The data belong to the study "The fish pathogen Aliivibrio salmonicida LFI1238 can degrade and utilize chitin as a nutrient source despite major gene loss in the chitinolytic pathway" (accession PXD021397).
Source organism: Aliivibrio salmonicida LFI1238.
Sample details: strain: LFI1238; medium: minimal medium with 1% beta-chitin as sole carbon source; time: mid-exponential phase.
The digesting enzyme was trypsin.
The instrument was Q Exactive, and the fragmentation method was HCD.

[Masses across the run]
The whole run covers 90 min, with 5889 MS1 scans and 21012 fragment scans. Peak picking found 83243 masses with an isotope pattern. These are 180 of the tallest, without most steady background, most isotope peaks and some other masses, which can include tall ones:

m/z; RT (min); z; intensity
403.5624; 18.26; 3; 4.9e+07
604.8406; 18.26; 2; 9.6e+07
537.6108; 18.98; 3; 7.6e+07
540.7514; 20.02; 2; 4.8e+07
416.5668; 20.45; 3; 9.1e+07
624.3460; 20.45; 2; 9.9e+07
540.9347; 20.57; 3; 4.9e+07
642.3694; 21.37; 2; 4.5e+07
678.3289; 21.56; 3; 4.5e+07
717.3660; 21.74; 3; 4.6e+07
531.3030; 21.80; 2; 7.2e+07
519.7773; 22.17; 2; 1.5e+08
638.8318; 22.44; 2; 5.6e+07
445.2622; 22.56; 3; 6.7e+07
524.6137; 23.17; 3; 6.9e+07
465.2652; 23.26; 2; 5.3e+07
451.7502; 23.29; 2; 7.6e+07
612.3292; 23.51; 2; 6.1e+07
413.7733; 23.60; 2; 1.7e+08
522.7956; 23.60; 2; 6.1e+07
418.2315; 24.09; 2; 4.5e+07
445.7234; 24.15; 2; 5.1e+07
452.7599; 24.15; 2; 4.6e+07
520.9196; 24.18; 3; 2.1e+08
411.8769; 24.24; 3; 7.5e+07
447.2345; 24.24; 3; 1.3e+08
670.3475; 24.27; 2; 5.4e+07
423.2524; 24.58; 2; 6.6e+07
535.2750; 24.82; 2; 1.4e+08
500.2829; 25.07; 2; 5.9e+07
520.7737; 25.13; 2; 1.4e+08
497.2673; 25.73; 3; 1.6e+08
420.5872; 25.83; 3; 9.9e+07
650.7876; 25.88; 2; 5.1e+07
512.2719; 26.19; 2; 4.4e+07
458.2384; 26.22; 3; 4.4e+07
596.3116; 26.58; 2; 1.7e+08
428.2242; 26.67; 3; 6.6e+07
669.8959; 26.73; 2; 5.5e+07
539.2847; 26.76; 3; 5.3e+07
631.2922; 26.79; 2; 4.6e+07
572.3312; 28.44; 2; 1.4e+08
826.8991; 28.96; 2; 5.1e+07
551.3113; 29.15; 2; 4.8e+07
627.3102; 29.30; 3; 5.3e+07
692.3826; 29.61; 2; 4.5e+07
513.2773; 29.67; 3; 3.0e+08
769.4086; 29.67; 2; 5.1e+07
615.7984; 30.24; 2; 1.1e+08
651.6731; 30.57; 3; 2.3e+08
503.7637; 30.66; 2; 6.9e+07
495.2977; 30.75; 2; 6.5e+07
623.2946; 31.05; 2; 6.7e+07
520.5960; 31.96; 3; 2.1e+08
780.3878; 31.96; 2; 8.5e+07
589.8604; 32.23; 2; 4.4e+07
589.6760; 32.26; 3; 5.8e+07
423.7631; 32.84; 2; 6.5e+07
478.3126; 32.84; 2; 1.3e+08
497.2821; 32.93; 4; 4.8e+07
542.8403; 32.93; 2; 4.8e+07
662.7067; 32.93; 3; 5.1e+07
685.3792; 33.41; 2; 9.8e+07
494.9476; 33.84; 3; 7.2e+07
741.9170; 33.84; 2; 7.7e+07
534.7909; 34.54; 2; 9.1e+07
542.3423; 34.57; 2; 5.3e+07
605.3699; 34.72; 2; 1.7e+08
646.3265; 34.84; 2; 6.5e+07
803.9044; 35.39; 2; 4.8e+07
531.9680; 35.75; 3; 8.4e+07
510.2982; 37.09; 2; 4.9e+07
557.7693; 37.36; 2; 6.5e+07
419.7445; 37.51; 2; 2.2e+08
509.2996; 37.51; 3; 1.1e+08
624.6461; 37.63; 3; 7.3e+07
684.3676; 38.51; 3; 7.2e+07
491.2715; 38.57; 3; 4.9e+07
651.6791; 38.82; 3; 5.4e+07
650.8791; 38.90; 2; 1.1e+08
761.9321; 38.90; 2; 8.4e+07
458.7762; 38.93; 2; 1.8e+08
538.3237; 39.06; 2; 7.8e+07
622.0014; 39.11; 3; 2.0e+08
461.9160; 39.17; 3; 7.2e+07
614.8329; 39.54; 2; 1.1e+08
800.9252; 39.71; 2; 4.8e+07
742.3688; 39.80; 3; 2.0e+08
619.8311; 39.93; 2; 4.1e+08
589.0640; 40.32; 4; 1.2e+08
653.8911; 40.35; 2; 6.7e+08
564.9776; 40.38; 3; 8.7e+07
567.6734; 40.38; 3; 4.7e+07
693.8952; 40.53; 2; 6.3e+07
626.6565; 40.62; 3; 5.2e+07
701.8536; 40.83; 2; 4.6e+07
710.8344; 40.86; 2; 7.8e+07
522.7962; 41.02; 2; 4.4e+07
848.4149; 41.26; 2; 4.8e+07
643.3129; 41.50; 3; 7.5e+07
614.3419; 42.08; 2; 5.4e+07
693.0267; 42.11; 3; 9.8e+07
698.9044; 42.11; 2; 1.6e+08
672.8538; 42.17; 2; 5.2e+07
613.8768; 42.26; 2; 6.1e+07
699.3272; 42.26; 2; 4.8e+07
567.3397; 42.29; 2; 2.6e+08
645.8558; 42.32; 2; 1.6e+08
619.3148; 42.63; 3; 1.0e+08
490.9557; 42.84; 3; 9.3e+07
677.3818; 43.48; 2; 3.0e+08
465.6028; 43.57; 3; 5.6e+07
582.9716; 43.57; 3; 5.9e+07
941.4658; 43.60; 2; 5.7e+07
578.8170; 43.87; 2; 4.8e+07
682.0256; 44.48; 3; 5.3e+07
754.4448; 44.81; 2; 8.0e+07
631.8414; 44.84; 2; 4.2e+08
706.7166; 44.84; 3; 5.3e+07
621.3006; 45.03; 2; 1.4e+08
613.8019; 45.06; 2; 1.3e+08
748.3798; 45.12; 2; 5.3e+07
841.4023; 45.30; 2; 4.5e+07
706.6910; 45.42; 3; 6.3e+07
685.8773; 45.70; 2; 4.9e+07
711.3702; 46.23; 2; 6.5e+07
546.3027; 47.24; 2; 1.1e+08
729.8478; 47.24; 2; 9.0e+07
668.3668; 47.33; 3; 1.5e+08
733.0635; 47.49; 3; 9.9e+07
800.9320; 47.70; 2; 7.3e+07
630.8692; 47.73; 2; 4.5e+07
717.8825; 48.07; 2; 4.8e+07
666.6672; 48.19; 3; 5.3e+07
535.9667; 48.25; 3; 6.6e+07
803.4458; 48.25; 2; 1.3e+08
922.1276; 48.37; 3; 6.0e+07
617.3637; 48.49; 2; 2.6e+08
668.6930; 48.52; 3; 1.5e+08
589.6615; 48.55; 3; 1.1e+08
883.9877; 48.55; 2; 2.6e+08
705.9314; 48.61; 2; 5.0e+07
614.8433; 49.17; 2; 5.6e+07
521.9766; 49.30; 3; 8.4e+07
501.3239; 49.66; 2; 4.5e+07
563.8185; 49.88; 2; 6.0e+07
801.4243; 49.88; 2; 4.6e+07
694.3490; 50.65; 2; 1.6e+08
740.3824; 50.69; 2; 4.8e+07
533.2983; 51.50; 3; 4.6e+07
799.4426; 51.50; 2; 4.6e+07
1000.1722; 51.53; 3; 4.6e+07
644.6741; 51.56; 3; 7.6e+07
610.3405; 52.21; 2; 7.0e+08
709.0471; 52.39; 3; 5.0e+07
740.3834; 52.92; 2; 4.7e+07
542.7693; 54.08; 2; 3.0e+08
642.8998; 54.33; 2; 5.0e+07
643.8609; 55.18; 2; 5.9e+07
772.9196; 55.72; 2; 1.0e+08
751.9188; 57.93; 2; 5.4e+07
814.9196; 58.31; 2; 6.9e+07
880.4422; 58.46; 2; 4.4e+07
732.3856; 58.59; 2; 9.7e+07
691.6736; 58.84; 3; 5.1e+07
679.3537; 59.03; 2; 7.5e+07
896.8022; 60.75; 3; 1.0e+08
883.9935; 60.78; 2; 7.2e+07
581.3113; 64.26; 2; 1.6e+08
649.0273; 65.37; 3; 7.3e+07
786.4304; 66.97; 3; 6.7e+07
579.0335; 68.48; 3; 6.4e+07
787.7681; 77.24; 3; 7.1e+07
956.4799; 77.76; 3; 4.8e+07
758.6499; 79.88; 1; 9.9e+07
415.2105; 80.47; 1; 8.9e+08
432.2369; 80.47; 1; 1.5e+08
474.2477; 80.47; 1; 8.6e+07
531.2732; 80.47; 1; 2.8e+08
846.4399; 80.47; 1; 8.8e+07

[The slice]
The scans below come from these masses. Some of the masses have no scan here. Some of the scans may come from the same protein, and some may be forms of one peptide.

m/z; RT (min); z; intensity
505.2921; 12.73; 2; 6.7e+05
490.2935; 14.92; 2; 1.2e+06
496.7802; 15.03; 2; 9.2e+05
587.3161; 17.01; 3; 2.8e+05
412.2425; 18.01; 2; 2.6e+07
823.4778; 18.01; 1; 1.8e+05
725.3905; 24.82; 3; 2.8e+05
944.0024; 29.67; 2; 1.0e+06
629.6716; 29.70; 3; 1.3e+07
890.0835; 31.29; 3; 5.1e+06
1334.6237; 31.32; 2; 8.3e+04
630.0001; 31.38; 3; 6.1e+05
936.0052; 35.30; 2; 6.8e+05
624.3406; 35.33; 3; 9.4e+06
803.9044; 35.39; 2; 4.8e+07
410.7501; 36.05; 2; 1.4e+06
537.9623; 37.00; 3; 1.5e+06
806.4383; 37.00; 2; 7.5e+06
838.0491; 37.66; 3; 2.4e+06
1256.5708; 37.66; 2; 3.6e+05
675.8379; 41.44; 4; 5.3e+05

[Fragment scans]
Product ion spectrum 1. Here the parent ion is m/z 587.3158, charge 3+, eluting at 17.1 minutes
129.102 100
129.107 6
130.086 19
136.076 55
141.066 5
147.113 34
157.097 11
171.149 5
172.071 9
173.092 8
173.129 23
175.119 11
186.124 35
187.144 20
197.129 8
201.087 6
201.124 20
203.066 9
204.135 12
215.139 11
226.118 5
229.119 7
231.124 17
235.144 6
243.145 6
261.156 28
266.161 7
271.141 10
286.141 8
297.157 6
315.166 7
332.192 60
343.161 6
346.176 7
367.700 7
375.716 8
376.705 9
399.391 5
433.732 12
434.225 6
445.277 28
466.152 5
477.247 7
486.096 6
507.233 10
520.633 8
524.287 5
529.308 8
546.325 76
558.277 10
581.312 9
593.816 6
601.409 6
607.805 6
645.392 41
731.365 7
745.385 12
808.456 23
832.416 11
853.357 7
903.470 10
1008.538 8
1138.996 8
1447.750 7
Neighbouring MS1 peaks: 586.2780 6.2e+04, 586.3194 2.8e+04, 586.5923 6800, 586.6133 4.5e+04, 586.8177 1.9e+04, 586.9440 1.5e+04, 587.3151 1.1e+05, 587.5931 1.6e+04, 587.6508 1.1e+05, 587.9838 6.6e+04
Explained peaks: 129.102: y1-H2O, 546.325: y6, 332.192: y4, 136.076: imm(Y), 645.392: y7, 186.124: y2-H2O, 147.113: y1, 445.277: y5, 261.156: y3, 173.129: VT-CO internal, 808.456: y8, 187.144: TI-CO internal, 201.124: VT internal, 130.086: y1-NH3, 204.135: y2, 215.139: TI internal, 507.233: b5-H2O, 558.277: b10^2+, 203.066: b2, 376.705: b7^2+, 581.312: prec-H2O^3+, 1008.538: y10, 197.129: TI-H2O internal, 173.092: EA-CO internal, 315.166: y4-NH3, 229.119: VE internal, 367.700: b7-H2O^2+, 266.161: KH internal, 243.145: y3-H2O, 201.087: EA internal, 607.805: b11^2+
Peptide candidates:
#1 SN[Deamidated]GKHKVEAYVTIAGGK | 98%
Protein: Ribosome-associated inhibitor A (raiA, B6EGD2)

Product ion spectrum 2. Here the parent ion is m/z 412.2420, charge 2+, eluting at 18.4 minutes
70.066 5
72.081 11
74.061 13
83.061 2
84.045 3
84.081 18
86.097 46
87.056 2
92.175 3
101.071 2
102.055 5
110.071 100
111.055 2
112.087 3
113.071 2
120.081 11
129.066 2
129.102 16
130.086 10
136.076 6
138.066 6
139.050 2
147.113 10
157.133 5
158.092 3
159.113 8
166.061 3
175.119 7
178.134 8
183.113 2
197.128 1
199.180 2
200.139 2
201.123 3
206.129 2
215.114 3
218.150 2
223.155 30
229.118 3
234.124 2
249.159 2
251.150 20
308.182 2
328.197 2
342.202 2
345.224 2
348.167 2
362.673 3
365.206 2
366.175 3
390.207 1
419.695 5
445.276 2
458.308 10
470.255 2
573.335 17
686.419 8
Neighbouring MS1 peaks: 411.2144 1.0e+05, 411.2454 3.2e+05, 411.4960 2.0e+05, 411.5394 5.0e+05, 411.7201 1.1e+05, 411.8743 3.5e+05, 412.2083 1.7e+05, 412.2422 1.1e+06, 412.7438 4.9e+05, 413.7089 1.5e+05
Explained peaks: 110.071: imm(H), 86.097: imm(L/I), 223.155: a2, 251.150: b2, 573.335: y5, 458.308: y4, 686.419: y6, 175.119: y1, 215.114: y2-NH3, 158.092: y1-NH3, 201.123: LD-CO internal, 229.118: LD internal, 112.087: imm(R-NH3), 366.175: b3, 348.167: b3-H2O, 328.197: y3-NH3, 342.202: LDI internal, 345.224: y3
Peptide candidates:
#1 HLDIIGR | 99%
Protein: Ribosome-associated inhibitor A (raiA, B6EGD2)

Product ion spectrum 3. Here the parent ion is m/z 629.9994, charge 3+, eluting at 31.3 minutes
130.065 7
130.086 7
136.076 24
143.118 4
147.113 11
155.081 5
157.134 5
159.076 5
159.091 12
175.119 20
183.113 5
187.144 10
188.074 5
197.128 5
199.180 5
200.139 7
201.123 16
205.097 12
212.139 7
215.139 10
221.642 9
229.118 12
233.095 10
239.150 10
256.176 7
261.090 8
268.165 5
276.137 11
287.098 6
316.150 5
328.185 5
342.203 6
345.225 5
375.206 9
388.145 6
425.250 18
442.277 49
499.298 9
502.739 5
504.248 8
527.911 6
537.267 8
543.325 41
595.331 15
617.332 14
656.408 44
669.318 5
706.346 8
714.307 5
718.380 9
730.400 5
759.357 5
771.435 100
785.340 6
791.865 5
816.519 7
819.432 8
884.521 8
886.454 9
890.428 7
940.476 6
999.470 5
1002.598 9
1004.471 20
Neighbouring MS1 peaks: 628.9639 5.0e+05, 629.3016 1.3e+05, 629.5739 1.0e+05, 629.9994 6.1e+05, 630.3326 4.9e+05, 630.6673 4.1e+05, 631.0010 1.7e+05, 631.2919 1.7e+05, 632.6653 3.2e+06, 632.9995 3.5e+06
Explained peaks: 771.435: y7, 442.277: y4, 656.408: y6, 543.325: y5, 175.119: y1, 1004.471: b9, 425.250: y4-NH3, 201.123: VE-CO internal, 617.332: b5, 229.118: VE internal, 276.137: b2, 215.139: IT internal, 187.144: IT-CO internal, 375.206: b3, 718.380: b6, 221.642: y4^2+, 884.521: y8, 504.248: b4, 890.428: b8, 212.139: b2-CH4SO, 287.098: GN[Deamidated]N internal, 940.476: b9-CH4SO, 342.203: VEI internal, 388.145: TGN[Deamidated]N internal, 345.225: y3, 159.076: TG internal, 268.165: PGI internal, 197.128: IT-H2O internal, 502.739: b9^2+, 155.081: PG internal
Peptide candidates:
#1 M[Oxidation]KVEITGN[Deamidated]NIDITPGIR | 90%
#2 M[Oxidation]KVEITGNN[Deamidated]IDITPGIR | 5%
Same sequence; the site is what is uncertain.
Protein: Ribosome-associated inhibitor A (raiA, B6EGD2)

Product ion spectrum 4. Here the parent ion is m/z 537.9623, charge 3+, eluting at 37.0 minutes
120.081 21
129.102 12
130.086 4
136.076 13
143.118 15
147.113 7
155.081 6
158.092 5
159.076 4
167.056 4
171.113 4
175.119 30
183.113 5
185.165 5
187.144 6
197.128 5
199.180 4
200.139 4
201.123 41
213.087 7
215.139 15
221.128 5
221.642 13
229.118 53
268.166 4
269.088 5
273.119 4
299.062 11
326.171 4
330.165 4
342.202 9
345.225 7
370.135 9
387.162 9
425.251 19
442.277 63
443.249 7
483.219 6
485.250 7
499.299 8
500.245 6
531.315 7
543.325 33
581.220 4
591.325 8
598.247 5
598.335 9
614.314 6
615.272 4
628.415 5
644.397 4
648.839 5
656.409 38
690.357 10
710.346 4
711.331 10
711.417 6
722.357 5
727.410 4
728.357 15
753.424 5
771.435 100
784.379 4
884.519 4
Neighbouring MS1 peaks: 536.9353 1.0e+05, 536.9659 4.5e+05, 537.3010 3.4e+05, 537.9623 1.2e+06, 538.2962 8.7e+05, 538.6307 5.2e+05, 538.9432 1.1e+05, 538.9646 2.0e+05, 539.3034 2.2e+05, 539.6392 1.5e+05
Relative to scan 3, the neutral mass is about 276.11 Da lighter. The peaks in common include scan 3's y1, y3, y4, y4^2+, y5, y6, y7 and y8. Moved by the same mass: scan 3's b8 to 614.314 (b6 here), b9 to 728.357 (b7 here).
Explained peaks: 771.435: y7, 442.277: y4, 229.118: b2, 201.123: a2, 656.409: y6, 543.325: y5, 175.119: y1, 425.251: y4-NH3, 728.357: b7, 215.139: IT internal, 143.118: GI-CO internal, 221.642: y4^2+, 711.331: b7-NH3, 342.202: b3, 387.162: TGNN internal, 345.225: y3, 443.249: b4, 187.144: IT-CO internal, 155.081: PG internal, 614.314: b6, 197.128: IT-H2O internal, 158.092: y1-NH3, 753.424: y7-H2O, 268.166: PGI internal, 330.165: DIT internal, 884.519: y8, 273.119: TGN internal, 171.113: GI internal, 159.076: TG internal, 710.346: b7-H2O
Peptide candidates:
#1 VEITGNNIDITPGIR | 99%
Protein: Ribosome-associated inhibitor A (raiA, B6EGD2)

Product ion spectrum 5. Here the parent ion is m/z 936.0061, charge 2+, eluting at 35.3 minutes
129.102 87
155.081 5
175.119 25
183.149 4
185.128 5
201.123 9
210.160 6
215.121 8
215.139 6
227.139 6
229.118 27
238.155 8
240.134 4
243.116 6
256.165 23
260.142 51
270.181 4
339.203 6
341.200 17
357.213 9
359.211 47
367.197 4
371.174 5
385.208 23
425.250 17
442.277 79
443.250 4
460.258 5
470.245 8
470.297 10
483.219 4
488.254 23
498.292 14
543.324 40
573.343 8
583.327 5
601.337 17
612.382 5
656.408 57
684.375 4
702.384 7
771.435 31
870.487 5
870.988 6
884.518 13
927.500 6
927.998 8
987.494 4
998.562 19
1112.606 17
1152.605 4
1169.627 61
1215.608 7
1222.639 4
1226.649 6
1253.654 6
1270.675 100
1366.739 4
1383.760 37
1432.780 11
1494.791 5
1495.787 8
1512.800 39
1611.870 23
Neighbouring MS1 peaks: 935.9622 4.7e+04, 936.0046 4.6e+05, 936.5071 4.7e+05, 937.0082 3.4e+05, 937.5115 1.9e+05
Against scan 4, the neutral mass is about 259.13 Da heavier. Recurring here: that scan's y1, y4, y5, y6, y7 and y8. Moved by the same mass: scan 4's b2 to 488.254 (b4 here), b3 to 601.337 (b5 here), b4 to 702.384 (b6 here), b7 to 987.494 (b9 here).
Explained peaks: 1270.675: y12, 442.277: y4, 1169.627: y11, 656.408: y6, 260.142: b2, 359.211: b3, 543.324: y5, 1512.800: y14, 1383.760: y13, 771.435: y7, 229.118: VE internal, 175.119: y1, 488.254: b4, 1611.870: y15, 998.562: y9, 601.337: b5, 425.250: y4-NH3, 341.200: b3-H2O, 1112.606: y10, 884.518: y8, 470.297: KVEI internal, 357.213: KVE internal, 201.123: VE-CO internal, 573.343: a5, 927.998: prec-NH3^2+ 13C, 1495.787: y14-NH3, 470.245: b4-H2O, 702.384: b6, 1215.608: b11, 1253.654: y12-NH3, 243.116: b2-NH3, 870.988: y16^2+ 13C, 927.500: prec-NH3^2+, 339.203: KVE-H2O internal, 215.139: IT internal, 583.327: b5-H2O, 1494.791: y14-H2O, 460.258: a4, 870.487: y16^2+, 155.081: PG internal, 1152.605: y11-NH3, 684.375: b6-H2O, 1366.739: y13-NH3, 443.250: VEIT internal, 987.494: b9
Peptide candidates:
#1 MKVEITGNNIDITPGIR | 99%
Protein: Ribosome-associated inhibitor A (raiA, B6EGD2)

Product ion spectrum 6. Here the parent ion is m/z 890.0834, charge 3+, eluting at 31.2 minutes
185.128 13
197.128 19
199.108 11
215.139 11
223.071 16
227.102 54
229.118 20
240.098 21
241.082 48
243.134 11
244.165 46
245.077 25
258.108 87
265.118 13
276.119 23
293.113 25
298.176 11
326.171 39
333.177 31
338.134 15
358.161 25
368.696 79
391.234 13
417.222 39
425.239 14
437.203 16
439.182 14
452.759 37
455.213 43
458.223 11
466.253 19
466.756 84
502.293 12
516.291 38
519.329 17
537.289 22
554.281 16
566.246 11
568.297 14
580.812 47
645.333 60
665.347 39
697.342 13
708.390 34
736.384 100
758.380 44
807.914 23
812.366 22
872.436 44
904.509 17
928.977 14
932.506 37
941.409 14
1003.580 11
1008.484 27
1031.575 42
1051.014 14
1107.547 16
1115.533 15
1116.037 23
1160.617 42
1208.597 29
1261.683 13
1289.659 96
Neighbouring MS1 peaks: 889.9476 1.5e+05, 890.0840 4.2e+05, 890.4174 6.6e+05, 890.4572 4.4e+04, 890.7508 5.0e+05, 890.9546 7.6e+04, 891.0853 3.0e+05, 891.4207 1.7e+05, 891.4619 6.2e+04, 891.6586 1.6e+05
Explained peaks: 736.384: b7, 1289.659: b12, 258.108: y2-H2O, 466.756: b9^2+, 368.696: b7^2+, 645.333: b12^2+, 227.102: EP internal, 580.812: b11^2+, 872.436: b16^2+, 758.380: b14^2+, 455.213: VEEP internal, 1160.617: b11, 1031.575: b10, 665.347: b6, 417.222: b8^2+, 326.171: PEV internal, 516.291: b10^2+, 932.506: b9, 708.390: a7, 333.177: b6^2+, 293.113: EY internal, 245.077: ED internal, 358.161: VEE internal, 276.119: y2, 1116.037: b20^2+ 13C, 807.914: b15^2+, 537.289: b5, 229.118: VE internal, 197.128: PV internal, 466.253: b4, 904.509: a9, 554.281: PVVEE internal, 1115.533: b20^2+, 439.182: y3, 568.297: PEVEL internal, 425.239: PVVE internal, 928.977: b17^2+, 1051.014: b19^2+, 265.118: EY-CO internal, 697.342: PEVELE internal, 1003.580: a10, 215.139: EL-CO internal, 243.134: EL internal, 199.108: EP-CO internal
Peptide candidates:
#1 RATHAQAPVVEEPEVELEDEYEQ | 99%
Protein: Ribosome-associated inhibitor A (raiA, B6EGD2)

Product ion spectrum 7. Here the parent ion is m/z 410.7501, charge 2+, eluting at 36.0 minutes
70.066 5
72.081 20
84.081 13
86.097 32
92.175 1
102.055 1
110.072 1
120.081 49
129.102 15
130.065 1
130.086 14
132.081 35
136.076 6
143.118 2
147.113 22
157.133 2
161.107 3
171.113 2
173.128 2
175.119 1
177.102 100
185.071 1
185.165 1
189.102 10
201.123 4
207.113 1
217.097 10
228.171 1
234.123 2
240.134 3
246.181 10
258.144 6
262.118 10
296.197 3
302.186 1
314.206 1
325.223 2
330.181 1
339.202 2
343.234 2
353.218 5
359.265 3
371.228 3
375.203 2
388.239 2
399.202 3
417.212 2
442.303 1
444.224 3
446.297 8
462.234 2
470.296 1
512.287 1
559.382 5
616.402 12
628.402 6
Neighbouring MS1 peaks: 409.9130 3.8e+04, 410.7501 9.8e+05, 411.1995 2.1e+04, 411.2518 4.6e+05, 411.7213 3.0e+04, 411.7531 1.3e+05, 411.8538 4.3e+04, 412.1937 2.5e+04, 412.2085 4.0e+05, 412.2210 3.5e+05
Explained peaks: -
Peptide candidates: no confident match

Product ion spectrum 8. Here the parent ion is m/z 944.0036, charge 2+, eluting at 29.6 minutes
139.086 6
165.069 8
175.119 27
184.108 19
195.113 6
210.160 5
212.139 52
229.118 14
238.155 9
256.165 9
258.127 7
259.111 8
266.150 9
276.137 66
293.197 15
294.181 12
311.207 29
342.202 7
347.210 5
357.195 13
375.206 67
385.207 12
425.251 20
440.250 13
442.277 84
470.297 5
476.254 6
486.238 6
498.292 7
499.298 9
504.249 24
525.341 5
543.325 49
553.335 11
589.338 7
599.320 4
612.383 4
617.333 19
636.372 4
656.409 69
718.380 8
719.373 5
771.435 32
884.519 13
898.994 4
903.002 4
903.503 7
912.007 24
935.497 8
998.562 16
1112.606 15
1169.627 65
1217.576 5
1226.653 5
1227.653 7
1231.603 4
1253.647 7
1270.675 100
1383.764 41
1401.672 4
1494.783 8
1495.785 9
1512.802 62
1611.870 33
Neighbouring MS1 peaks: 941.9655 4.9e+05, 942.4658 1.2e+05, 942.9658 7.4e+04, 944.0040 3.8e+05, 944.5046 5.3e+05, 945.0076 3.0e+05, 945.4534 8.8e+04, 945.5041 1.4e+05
Against scan 3, the neutral mass is about 0.98 Da lighter. Recurring here: that scan's b5, b6, y1, y4, y5, y6, y7 and y8.
Explained peaks: 1270.675: y12, 442.277: y4, 656.409: y6, 375.206: b3, 276.137: b2, 1169.627: y11, 1512.802: y14, 212.139: b2-CH4SO, 543.325: y5, 1383.764: y13, 1611.870: y15, 771.435: y7, 311.207: b3-CH4SO, 175.119: y1, 504.249: b4, 912.007: prec-CH4SO^2+, 425.251: y4-NH3, 617.333: b5, 998.562: y9, 1112.606: y10, 229.118: VE internal, 440.250: b4-CH4SO, 884.519: y8, 357.195: b3-H2O, 553.335: b5-CH4SO, 1495.785: y14-NH3, 259.111: b2-NH3, 718.380: b6, 1494.783: y14-H2O, 935.497: prec-NH3^2+, 258.127: b2-H2O, 589.338: a5, 1253.647: y12-NH3, 342.202: VEI internal, 486.238: b4-H2O, 476.254: a4, 347.210: a3, 470.297: KVEI internal, 1231.603: b11, 599.320: b5-H2O
Peptide candidates:
#1 M[Oxidation]KVEITGNNIDITPGIR | 99%
Protein: Ribosome-associated inhibitor A (raiA, B6EGD2)

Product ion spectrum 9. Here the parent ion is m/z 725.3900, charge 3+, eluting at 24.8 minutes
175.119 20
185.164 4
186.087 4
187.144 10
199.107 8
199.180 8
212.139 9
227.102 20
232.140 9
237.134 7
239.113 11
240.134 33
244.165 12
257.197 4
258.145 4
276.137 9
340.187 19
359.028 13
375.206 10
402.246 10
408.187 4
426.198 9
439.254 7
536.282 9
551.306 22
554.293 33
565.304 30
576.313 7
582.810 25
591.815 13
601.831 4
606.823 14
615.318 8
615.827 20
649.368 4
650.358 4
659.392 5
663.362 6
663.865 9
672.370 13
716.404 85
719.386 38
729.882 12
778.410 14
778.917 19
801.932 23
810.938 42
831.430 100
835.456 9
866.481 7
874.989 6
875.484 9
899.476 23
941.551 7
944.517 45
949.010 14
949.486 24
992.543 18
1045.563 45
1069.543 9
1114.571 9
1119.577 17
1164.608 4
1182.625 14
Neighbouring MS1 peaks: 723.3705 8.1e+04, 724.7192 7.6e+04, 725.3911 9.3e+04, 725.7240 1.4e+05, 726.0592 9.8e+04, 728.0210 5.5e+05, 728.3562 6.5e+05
Explained peaks: 899.476: y16^2+, 175.119: y1, 778.917: y14^2+ 13C, 778.410: y14^2+, 949.010: y17^2+, 375.206: b3, 276.137: b2, 212.139: b2-CH4SO, 941.551: y8
Peptide candidates:
#1 M[Oxidation]KVEITGNNIDITPGIRER as its M+2 isotope | 80%
#2 other | 20%
Protein: Ribosome-associated inhibitor A (raiA, B6EGD2), if the peptide is right

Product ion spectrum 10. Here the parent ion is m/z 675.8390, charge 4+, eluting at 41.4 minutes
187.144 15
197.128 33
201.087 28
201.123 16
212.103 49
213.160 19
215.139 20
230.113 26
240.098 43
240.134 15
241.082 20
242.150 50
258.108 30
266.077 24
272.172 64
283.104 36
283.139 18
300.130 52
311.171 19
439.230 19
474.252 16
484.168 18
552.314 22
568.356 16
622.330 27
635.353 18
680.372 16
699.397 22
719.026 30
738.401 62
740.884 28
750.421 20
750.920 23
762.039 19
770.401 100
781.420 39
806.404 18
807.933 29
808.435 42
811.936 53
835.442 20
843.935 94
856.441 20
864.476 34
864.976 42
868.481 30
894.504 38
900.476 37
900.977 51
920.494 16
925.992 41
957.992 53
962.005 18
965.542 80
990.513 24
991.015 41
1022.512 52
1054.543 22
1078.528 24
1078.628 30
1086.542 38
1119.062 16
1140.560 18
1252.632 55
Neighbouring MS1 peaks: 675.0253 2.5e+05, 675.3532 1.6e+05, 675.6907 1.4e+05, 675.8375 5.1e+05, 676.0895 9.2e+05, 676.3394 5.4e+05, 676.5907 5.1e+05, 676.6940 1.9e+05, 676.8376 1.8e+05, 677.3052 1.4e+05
Explained peaks: 770.401: y12^2+, 843.935: y13^2+, 738.401: y12-CH4SO^2+, 811.936: y13-CH4SO^2+, 957.992: y15^2+, 1022.512: y16^2+, 900.977: y14^2+ 13C, 242.150: b3, 212.103: AAS-H2O internal, 925.992: y15-CH4SO^2+, 991.015: y16-CH4SO^2+ 13C, 1086.542: y17^2+, 900.476: y14^2+, 868.481: y14-CH4SO^2+, 230.113: AAS internal, 990.513: y16-CH4SO^2+, 1054.543: y17-CH4SO^2+, 762.039: b20^3+, 311.171: b4-H2O
Peptide candidates:
#1 VAASAEQEDLFGTIREM[Oxidation]YQKLER | 90%
Protein: Ribosome-associated inhibitor A (raiA, B6EGD2)

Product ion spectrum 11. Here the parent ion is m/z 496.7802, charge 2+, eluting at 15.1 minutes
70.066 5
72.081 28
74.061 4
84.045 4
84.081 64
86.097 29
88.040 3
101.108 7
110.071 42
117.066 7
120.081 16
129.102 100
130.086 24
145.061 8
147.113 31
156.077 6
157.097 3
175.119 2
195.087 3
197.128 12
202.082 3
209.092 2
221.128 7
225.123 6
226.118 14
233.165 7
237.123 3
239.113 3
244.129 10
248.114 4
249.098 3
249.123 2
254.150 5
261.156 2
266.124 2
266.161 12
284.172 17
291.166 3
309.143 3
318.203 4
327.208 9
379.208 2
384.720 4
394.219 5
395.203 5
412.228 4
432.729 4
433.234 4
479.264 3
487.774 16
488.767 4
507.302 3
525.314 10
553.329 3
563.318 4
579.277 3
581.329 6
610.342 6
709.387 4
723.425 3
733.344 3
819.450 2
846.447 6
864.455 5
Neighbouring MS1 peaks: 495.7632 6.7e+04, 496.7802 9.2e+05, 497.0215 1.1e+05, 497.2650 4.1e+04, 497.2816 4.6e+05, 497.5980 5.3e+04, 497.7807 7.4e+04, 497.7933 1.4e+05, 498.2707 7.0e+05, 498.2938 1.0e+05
Explained peaks: 129.102: y1-H2O, 84.081: imm(K-NH3), 110.071: imm(H), 147.113: y1, 86.097: imm(L/I), 130.086: y1-NH3, 284.172: y2, 487.774: prec-H2O^2+, 197.128: a2, 266.161: y2-H2O, 525.314: y4, 327.208: y5^2+, 101.108: imm(K), 581.329: b5, 225.123: b2, 846.447: b7, 395.203: y3-NH3, 394.219: y3-H2O, 563.318: b5-H2O, 384.720: y6^2+, 412.228: y3, 84.045: a1, 709.387: b6, 507.302: y4-H2O, 88.040: imm(D), 291.166: b5^2+, 379.208: LQH internal
Peptide candidates:
#1 [Gln->pyro-Glu]-QLDKLQHK | 99%
Protein: Ribosome-associated inhibitor A (raiA, B6EGD2)

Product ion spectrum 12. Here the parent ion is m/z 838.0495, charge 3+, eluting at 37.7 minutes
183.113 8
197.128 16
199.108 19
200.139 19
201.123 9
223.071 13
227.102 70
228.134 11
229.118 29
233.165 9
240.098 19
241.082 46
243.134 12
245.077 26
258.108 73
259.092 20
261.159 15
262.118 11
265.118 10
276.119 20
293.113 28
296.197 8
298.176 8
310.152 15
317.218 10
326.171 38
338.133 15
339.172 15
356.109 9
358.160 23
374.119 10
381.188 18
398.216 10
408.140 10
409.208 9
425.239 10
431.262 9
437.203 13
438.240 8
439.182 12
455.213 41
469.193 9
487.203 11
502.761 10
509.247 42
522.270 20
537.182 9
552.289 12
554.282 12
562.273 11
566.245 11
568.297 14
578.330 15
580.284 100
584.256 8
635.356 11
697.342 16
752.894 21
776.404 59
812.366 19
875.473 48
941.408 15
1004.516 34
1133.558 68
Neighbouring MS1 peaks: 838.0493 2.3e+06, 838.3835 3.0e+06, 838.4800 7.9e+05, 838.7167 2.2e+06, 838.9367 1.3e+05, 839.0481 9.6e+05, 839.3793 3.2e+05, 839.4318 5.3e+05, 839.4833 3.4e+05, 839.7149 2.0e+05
Relative to scan 6, this peptide measures about 156.10 Da lighter. Shared peaks include that scan's y2 and y3. Moved by the same mass, divided by the ion's charge: scan 6's b4 to 310.152 (b3 here), b5 to 381.188 (b4 here), b6 to 509.247 (b5 here), b7 to 580.284 (b6 here), b8^2+ to 339.172 (b7^2+ here).
Explained peaks: 580.284: b6, 258.108: y2-H2O, 227.102: EP internal, 1133.558: b11, 776.404: b8, 875.473: b9, 509.247: b5, 455.213: VEEP internal, 326.171: PEV internal, 1004.516: b10, 229.118: VE internal, 293.113: EY internal, 245.077: ED internal, 358.160: VEE internal, 259.092: y2-NH3, 276.119: y2, 199.108: EP-CO internal, 381.188: b4, 197.128: PV internal, 697.342: PEVELE internal, 310.152: b3, 339.172: b7^2+, 568.297: PEVEL internal, 439.182: y3, 554.282: PVVEE internal, 552.289: a6, 243.134: EL internal, 487.203: ELED internal, 562.273: b6-H2O, 374.119: EDE internal, 502.761: b10^2+, 408.140: DEY internal, 425.239: PVVE internal, 265.118: EY-CO internal, 356.109: EDE-H2O internal, 201.123: VE-CO internal, 537.182: EDEY internal, 296.197: PVV internal, 438.240: b9^2+
Peptide candidates:
#1 ATHAQAPVVEEPEVELEDEYEQ | 99%
Protein: Ribosome-associated inhibitor A (raiA, B6EGD2)

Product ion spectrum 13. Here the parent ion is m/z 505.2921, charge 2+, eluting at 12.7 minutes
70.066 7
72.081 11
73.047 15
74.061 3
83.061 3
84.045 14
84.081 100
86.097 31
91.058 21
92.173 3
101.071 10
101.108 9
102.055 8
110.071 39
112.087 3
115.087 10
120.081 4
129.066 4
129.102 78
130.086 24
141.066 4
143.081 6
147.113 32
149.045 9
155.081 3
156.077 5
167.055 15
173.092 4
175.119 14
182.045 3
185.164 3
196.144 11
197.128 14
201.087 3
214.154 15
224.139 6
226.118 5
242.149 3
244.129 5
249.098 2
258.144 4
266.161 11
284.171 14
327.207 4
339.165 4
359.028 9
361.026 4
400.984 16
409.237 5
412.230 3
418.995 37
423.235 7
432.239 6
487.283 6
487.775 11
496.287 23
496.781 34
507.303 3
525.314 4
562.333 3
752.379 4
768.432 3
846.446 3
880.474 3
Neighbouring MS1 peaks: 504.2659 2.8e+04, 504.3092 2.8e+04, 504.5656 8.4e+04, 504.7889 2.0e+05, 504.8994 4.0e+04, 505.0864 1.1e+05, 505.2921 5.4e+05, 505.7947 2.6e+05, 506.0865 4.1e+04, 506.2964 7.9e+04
Relative to scan 11, the neutral mass is about 17.02 Da heavier. Recurring here: that scan's y1, y2, y3, y4 and y5^2+. Moved by the same mass: scan 11's b2 to 242.149.
Explained peaks: 84.081: imm(K-NH3), 129.102: y1-H2O, 110.071: imm(H), 496.781: prec-NH3^2+, 147.113: y1, 86.097: imm(L/I), 130.086: y1-NH3, 496.287: prec-H2O^2+, 214.154: a2, 284.171: y2, 84.045: imm(Q-NH3), 266.161: y2-H2O, 101.071: a1, 101.108: imm(K), 423.235: b7-H2O^2+, 432.239: b7^2+, 224.139: b2-H2O, 327.207: y5^2+, 525.314: y4, 339.165: b3-H2O, 846.446: b7-NH3, 768.432: y6, 242.149: b2, 412.230: y3, 507.303: y4-H2O
Peptide candidates:
#1 QLDKLQHK | 99%
Protein: Ribosome-associated inhibitor A (raiA, B6EGD2)

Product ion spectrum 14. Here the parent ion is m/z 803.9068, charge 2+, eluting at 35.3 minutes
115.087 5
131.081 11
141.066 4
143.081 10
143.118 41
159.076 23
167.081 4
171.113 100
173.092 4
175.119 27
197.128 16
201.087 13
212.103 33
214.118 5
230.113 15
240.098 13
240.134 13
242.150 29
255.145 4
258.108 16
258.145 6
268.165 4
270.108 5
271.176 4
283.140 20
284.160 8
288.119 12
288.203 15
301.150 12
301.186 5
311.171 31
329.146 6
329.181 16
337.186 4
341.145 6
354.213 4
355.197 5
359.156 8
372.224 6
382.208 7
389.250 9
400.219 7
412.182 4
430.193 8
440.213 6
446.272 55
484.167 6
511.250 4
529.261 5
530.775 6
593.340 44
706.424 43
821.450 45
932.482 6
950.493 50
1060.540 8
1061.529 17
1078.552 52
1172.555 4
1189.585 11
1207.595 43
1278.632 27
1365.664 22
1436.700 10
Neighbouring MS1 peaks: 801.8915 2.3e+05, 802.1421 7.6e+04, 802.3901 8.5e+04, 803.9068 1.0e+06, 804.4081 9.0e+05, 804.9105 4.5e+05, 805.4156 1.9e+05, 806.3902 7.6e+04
Explained peaks: 171.113: b2, 446.272: y4, 1078.552: y9, 950.493: y8, 821.450: y7, 593.340: y5, 1207.595: y10, 706.424: y6, 143.118: a2, 212.103: AAS-H2O internal, 311.171: b4-H2O, 242.150: b3, 175.119: y1, 1278.632: y11, 159.076: AS internal, 1365.664: y12, 1061.529: y9-NH3, 329.181: b4, 258.108: EQ internal, 230.113: AAS internal, 288.203: y2, 240.098: EQ-H2O internal, 201.087: AE internal, 301.150: AASA internal, 288.119: SAE internal, 1189.585: y10-H2O, 131.081: AS-CO internal, 1436.700: y13, 143.081: AA internal, 389.250: y3, 359.156: ASAE internal, 1060.540: y9-H2O, 400.219: b5, 382.208: b5-H2O, 530.775: y9-H2O^2+, 329.146: AEQ internal, 932.482: y8-H2O, 372.224: y3-NH3, 115.087: AA-CO internal, 270.108: SAE-H2O internal, 301.186: a4, 529.261: b6, 511.250: b6-H2O, 173.092: AE-CO internal, 271.176: y2-NH3, 141.066: AS-H2O internal
Peptide candidates:
#1 VAASAEQEDLFGTIR | 99%
Protein: Ribosome-associated inhibitor A (raiA, B6EGD2)

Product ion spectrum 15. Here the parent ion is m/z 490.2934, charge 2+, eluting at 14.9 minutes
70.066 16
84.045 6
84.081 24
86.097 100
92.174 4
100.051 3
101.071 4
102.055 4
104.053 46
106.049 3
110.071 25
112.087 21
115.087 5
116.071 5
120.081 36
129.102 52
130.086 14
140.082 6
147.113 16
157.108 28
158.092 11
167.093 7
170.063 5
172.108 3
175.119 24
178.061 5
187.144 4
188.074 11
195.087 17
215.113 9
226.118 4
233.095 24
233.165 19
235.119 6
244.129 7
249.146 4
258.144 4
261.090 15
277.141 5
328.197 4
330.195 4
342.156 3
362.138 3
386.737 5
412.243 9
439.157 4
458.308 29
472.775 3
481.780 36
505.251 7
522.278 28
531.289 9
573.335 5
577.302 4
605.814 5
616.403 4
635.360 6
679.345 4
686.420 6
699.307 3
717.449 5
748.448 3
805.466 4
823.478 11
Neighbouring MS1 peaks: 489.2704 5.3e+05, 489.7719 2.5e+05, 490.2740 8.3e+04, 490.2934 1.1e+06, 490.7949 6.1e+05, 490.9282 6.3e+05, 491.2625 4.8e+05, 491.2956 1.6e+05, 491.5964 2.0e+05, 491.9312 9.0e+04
Compared with scan 2, this peptide measures about 156.10 Da heavier. The peaks in common include that scan's y1, y4, y5 and y6. Shifted by that mass: that scan's b3 to 522.278 (b4 here).
Explained peaks: 86.097: imm(L/I), 481.780: prec-NH3^2+, 458.308: y4, 157.108: y1-H2O, 522.278: b4, 110.071: imm(H), 175.119: y1, 112.087: imm(R-NH3), 823.478: y7, 158.092: y1-NH3, 215.113: y2-NH3, 412.243: y7^2+, 505.251: b4-NH3, 686.420: y6, 635.360: b5, 573.335: y5, 277.141: b2-NH3, 805.466: b7, 328.197: y3-NH3, 748.448: b6
Peptide candidates:
#1 RHLDIIGR | 99%
Protein: Ribosome-associated inhibitor A (raiA, B6EGD2)

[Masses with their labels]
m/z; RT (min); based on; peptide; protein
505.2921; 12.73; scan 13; QLDKLQHK; raiA
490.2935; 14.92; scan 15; RHLDIIGR; raiA
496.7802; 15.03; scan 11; [Gln->pyro-Glu]-QLDKLQHK; raiA
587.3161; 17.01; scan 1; SN[Deamidated]GKHKVEAYVTIAGGK; raiA
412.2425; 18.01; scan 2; HLDIIGR; raiA
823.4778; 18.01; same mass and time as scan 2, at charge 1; HLDIIGR; raiA
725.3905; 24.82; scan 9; M[Oxidation]KVEITGNNIDITPGIRER as its M+2 isotope (uncertain); raiA, if the peptide is right
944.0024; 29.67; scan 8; M[Oxidation]KVEITGNNIDITPGIR; raiA
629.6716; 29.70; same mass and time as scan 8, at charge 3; M[Oxidation]KVEITGNNIDITPGIR; raiA
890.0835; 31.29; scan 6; RATHAQAPVVEEPEVELEDEYEQ; raiA
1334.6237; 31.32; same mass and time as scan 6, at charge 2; RATHAQAPVVEEPEVELEDEYEQ; raiA
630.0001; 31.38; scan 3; M[Oxidation]KVEITGN[Deamidated]NIDITPGIR (site uncertain); raiA
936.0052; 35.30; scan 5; MKVEITGNNIDITPGIR; raiA
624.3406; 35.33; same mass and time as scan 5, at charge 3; MKVEITGNNIDITPGIR; raiA
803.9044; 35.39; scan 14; VAASAEQEDLFGTIR; raiA
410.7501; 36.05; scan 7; no label; -
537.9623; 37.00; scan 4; VEITGNNIDITPGIR; raiA
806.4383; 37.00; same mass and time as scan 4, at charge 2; VEITGNNIDITPGIR; raiA
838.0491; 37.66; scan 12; ATHAQAPVVEEPEVELEDEYEQ; raiA
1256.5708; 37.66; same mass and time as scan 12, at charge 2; ATHAQAPVVEEPEVELEDEYEQ; raiA
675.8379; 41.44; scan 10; VAASAEQEDLFGTIREM[Oxidation]YQKLER; raiA

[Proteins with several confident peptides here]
- Scans 1, 2, 3, 4, 5, 6, 8, 10, 11, 12, 13, 14 and 15: 10 peptides of Ribosome-associated inhibitor A (raiA, B6EGD2). These scans cover residues 1-17, 31-38, 46-93 and 98-120 of its 120 residues. Scan 9 may belong here too.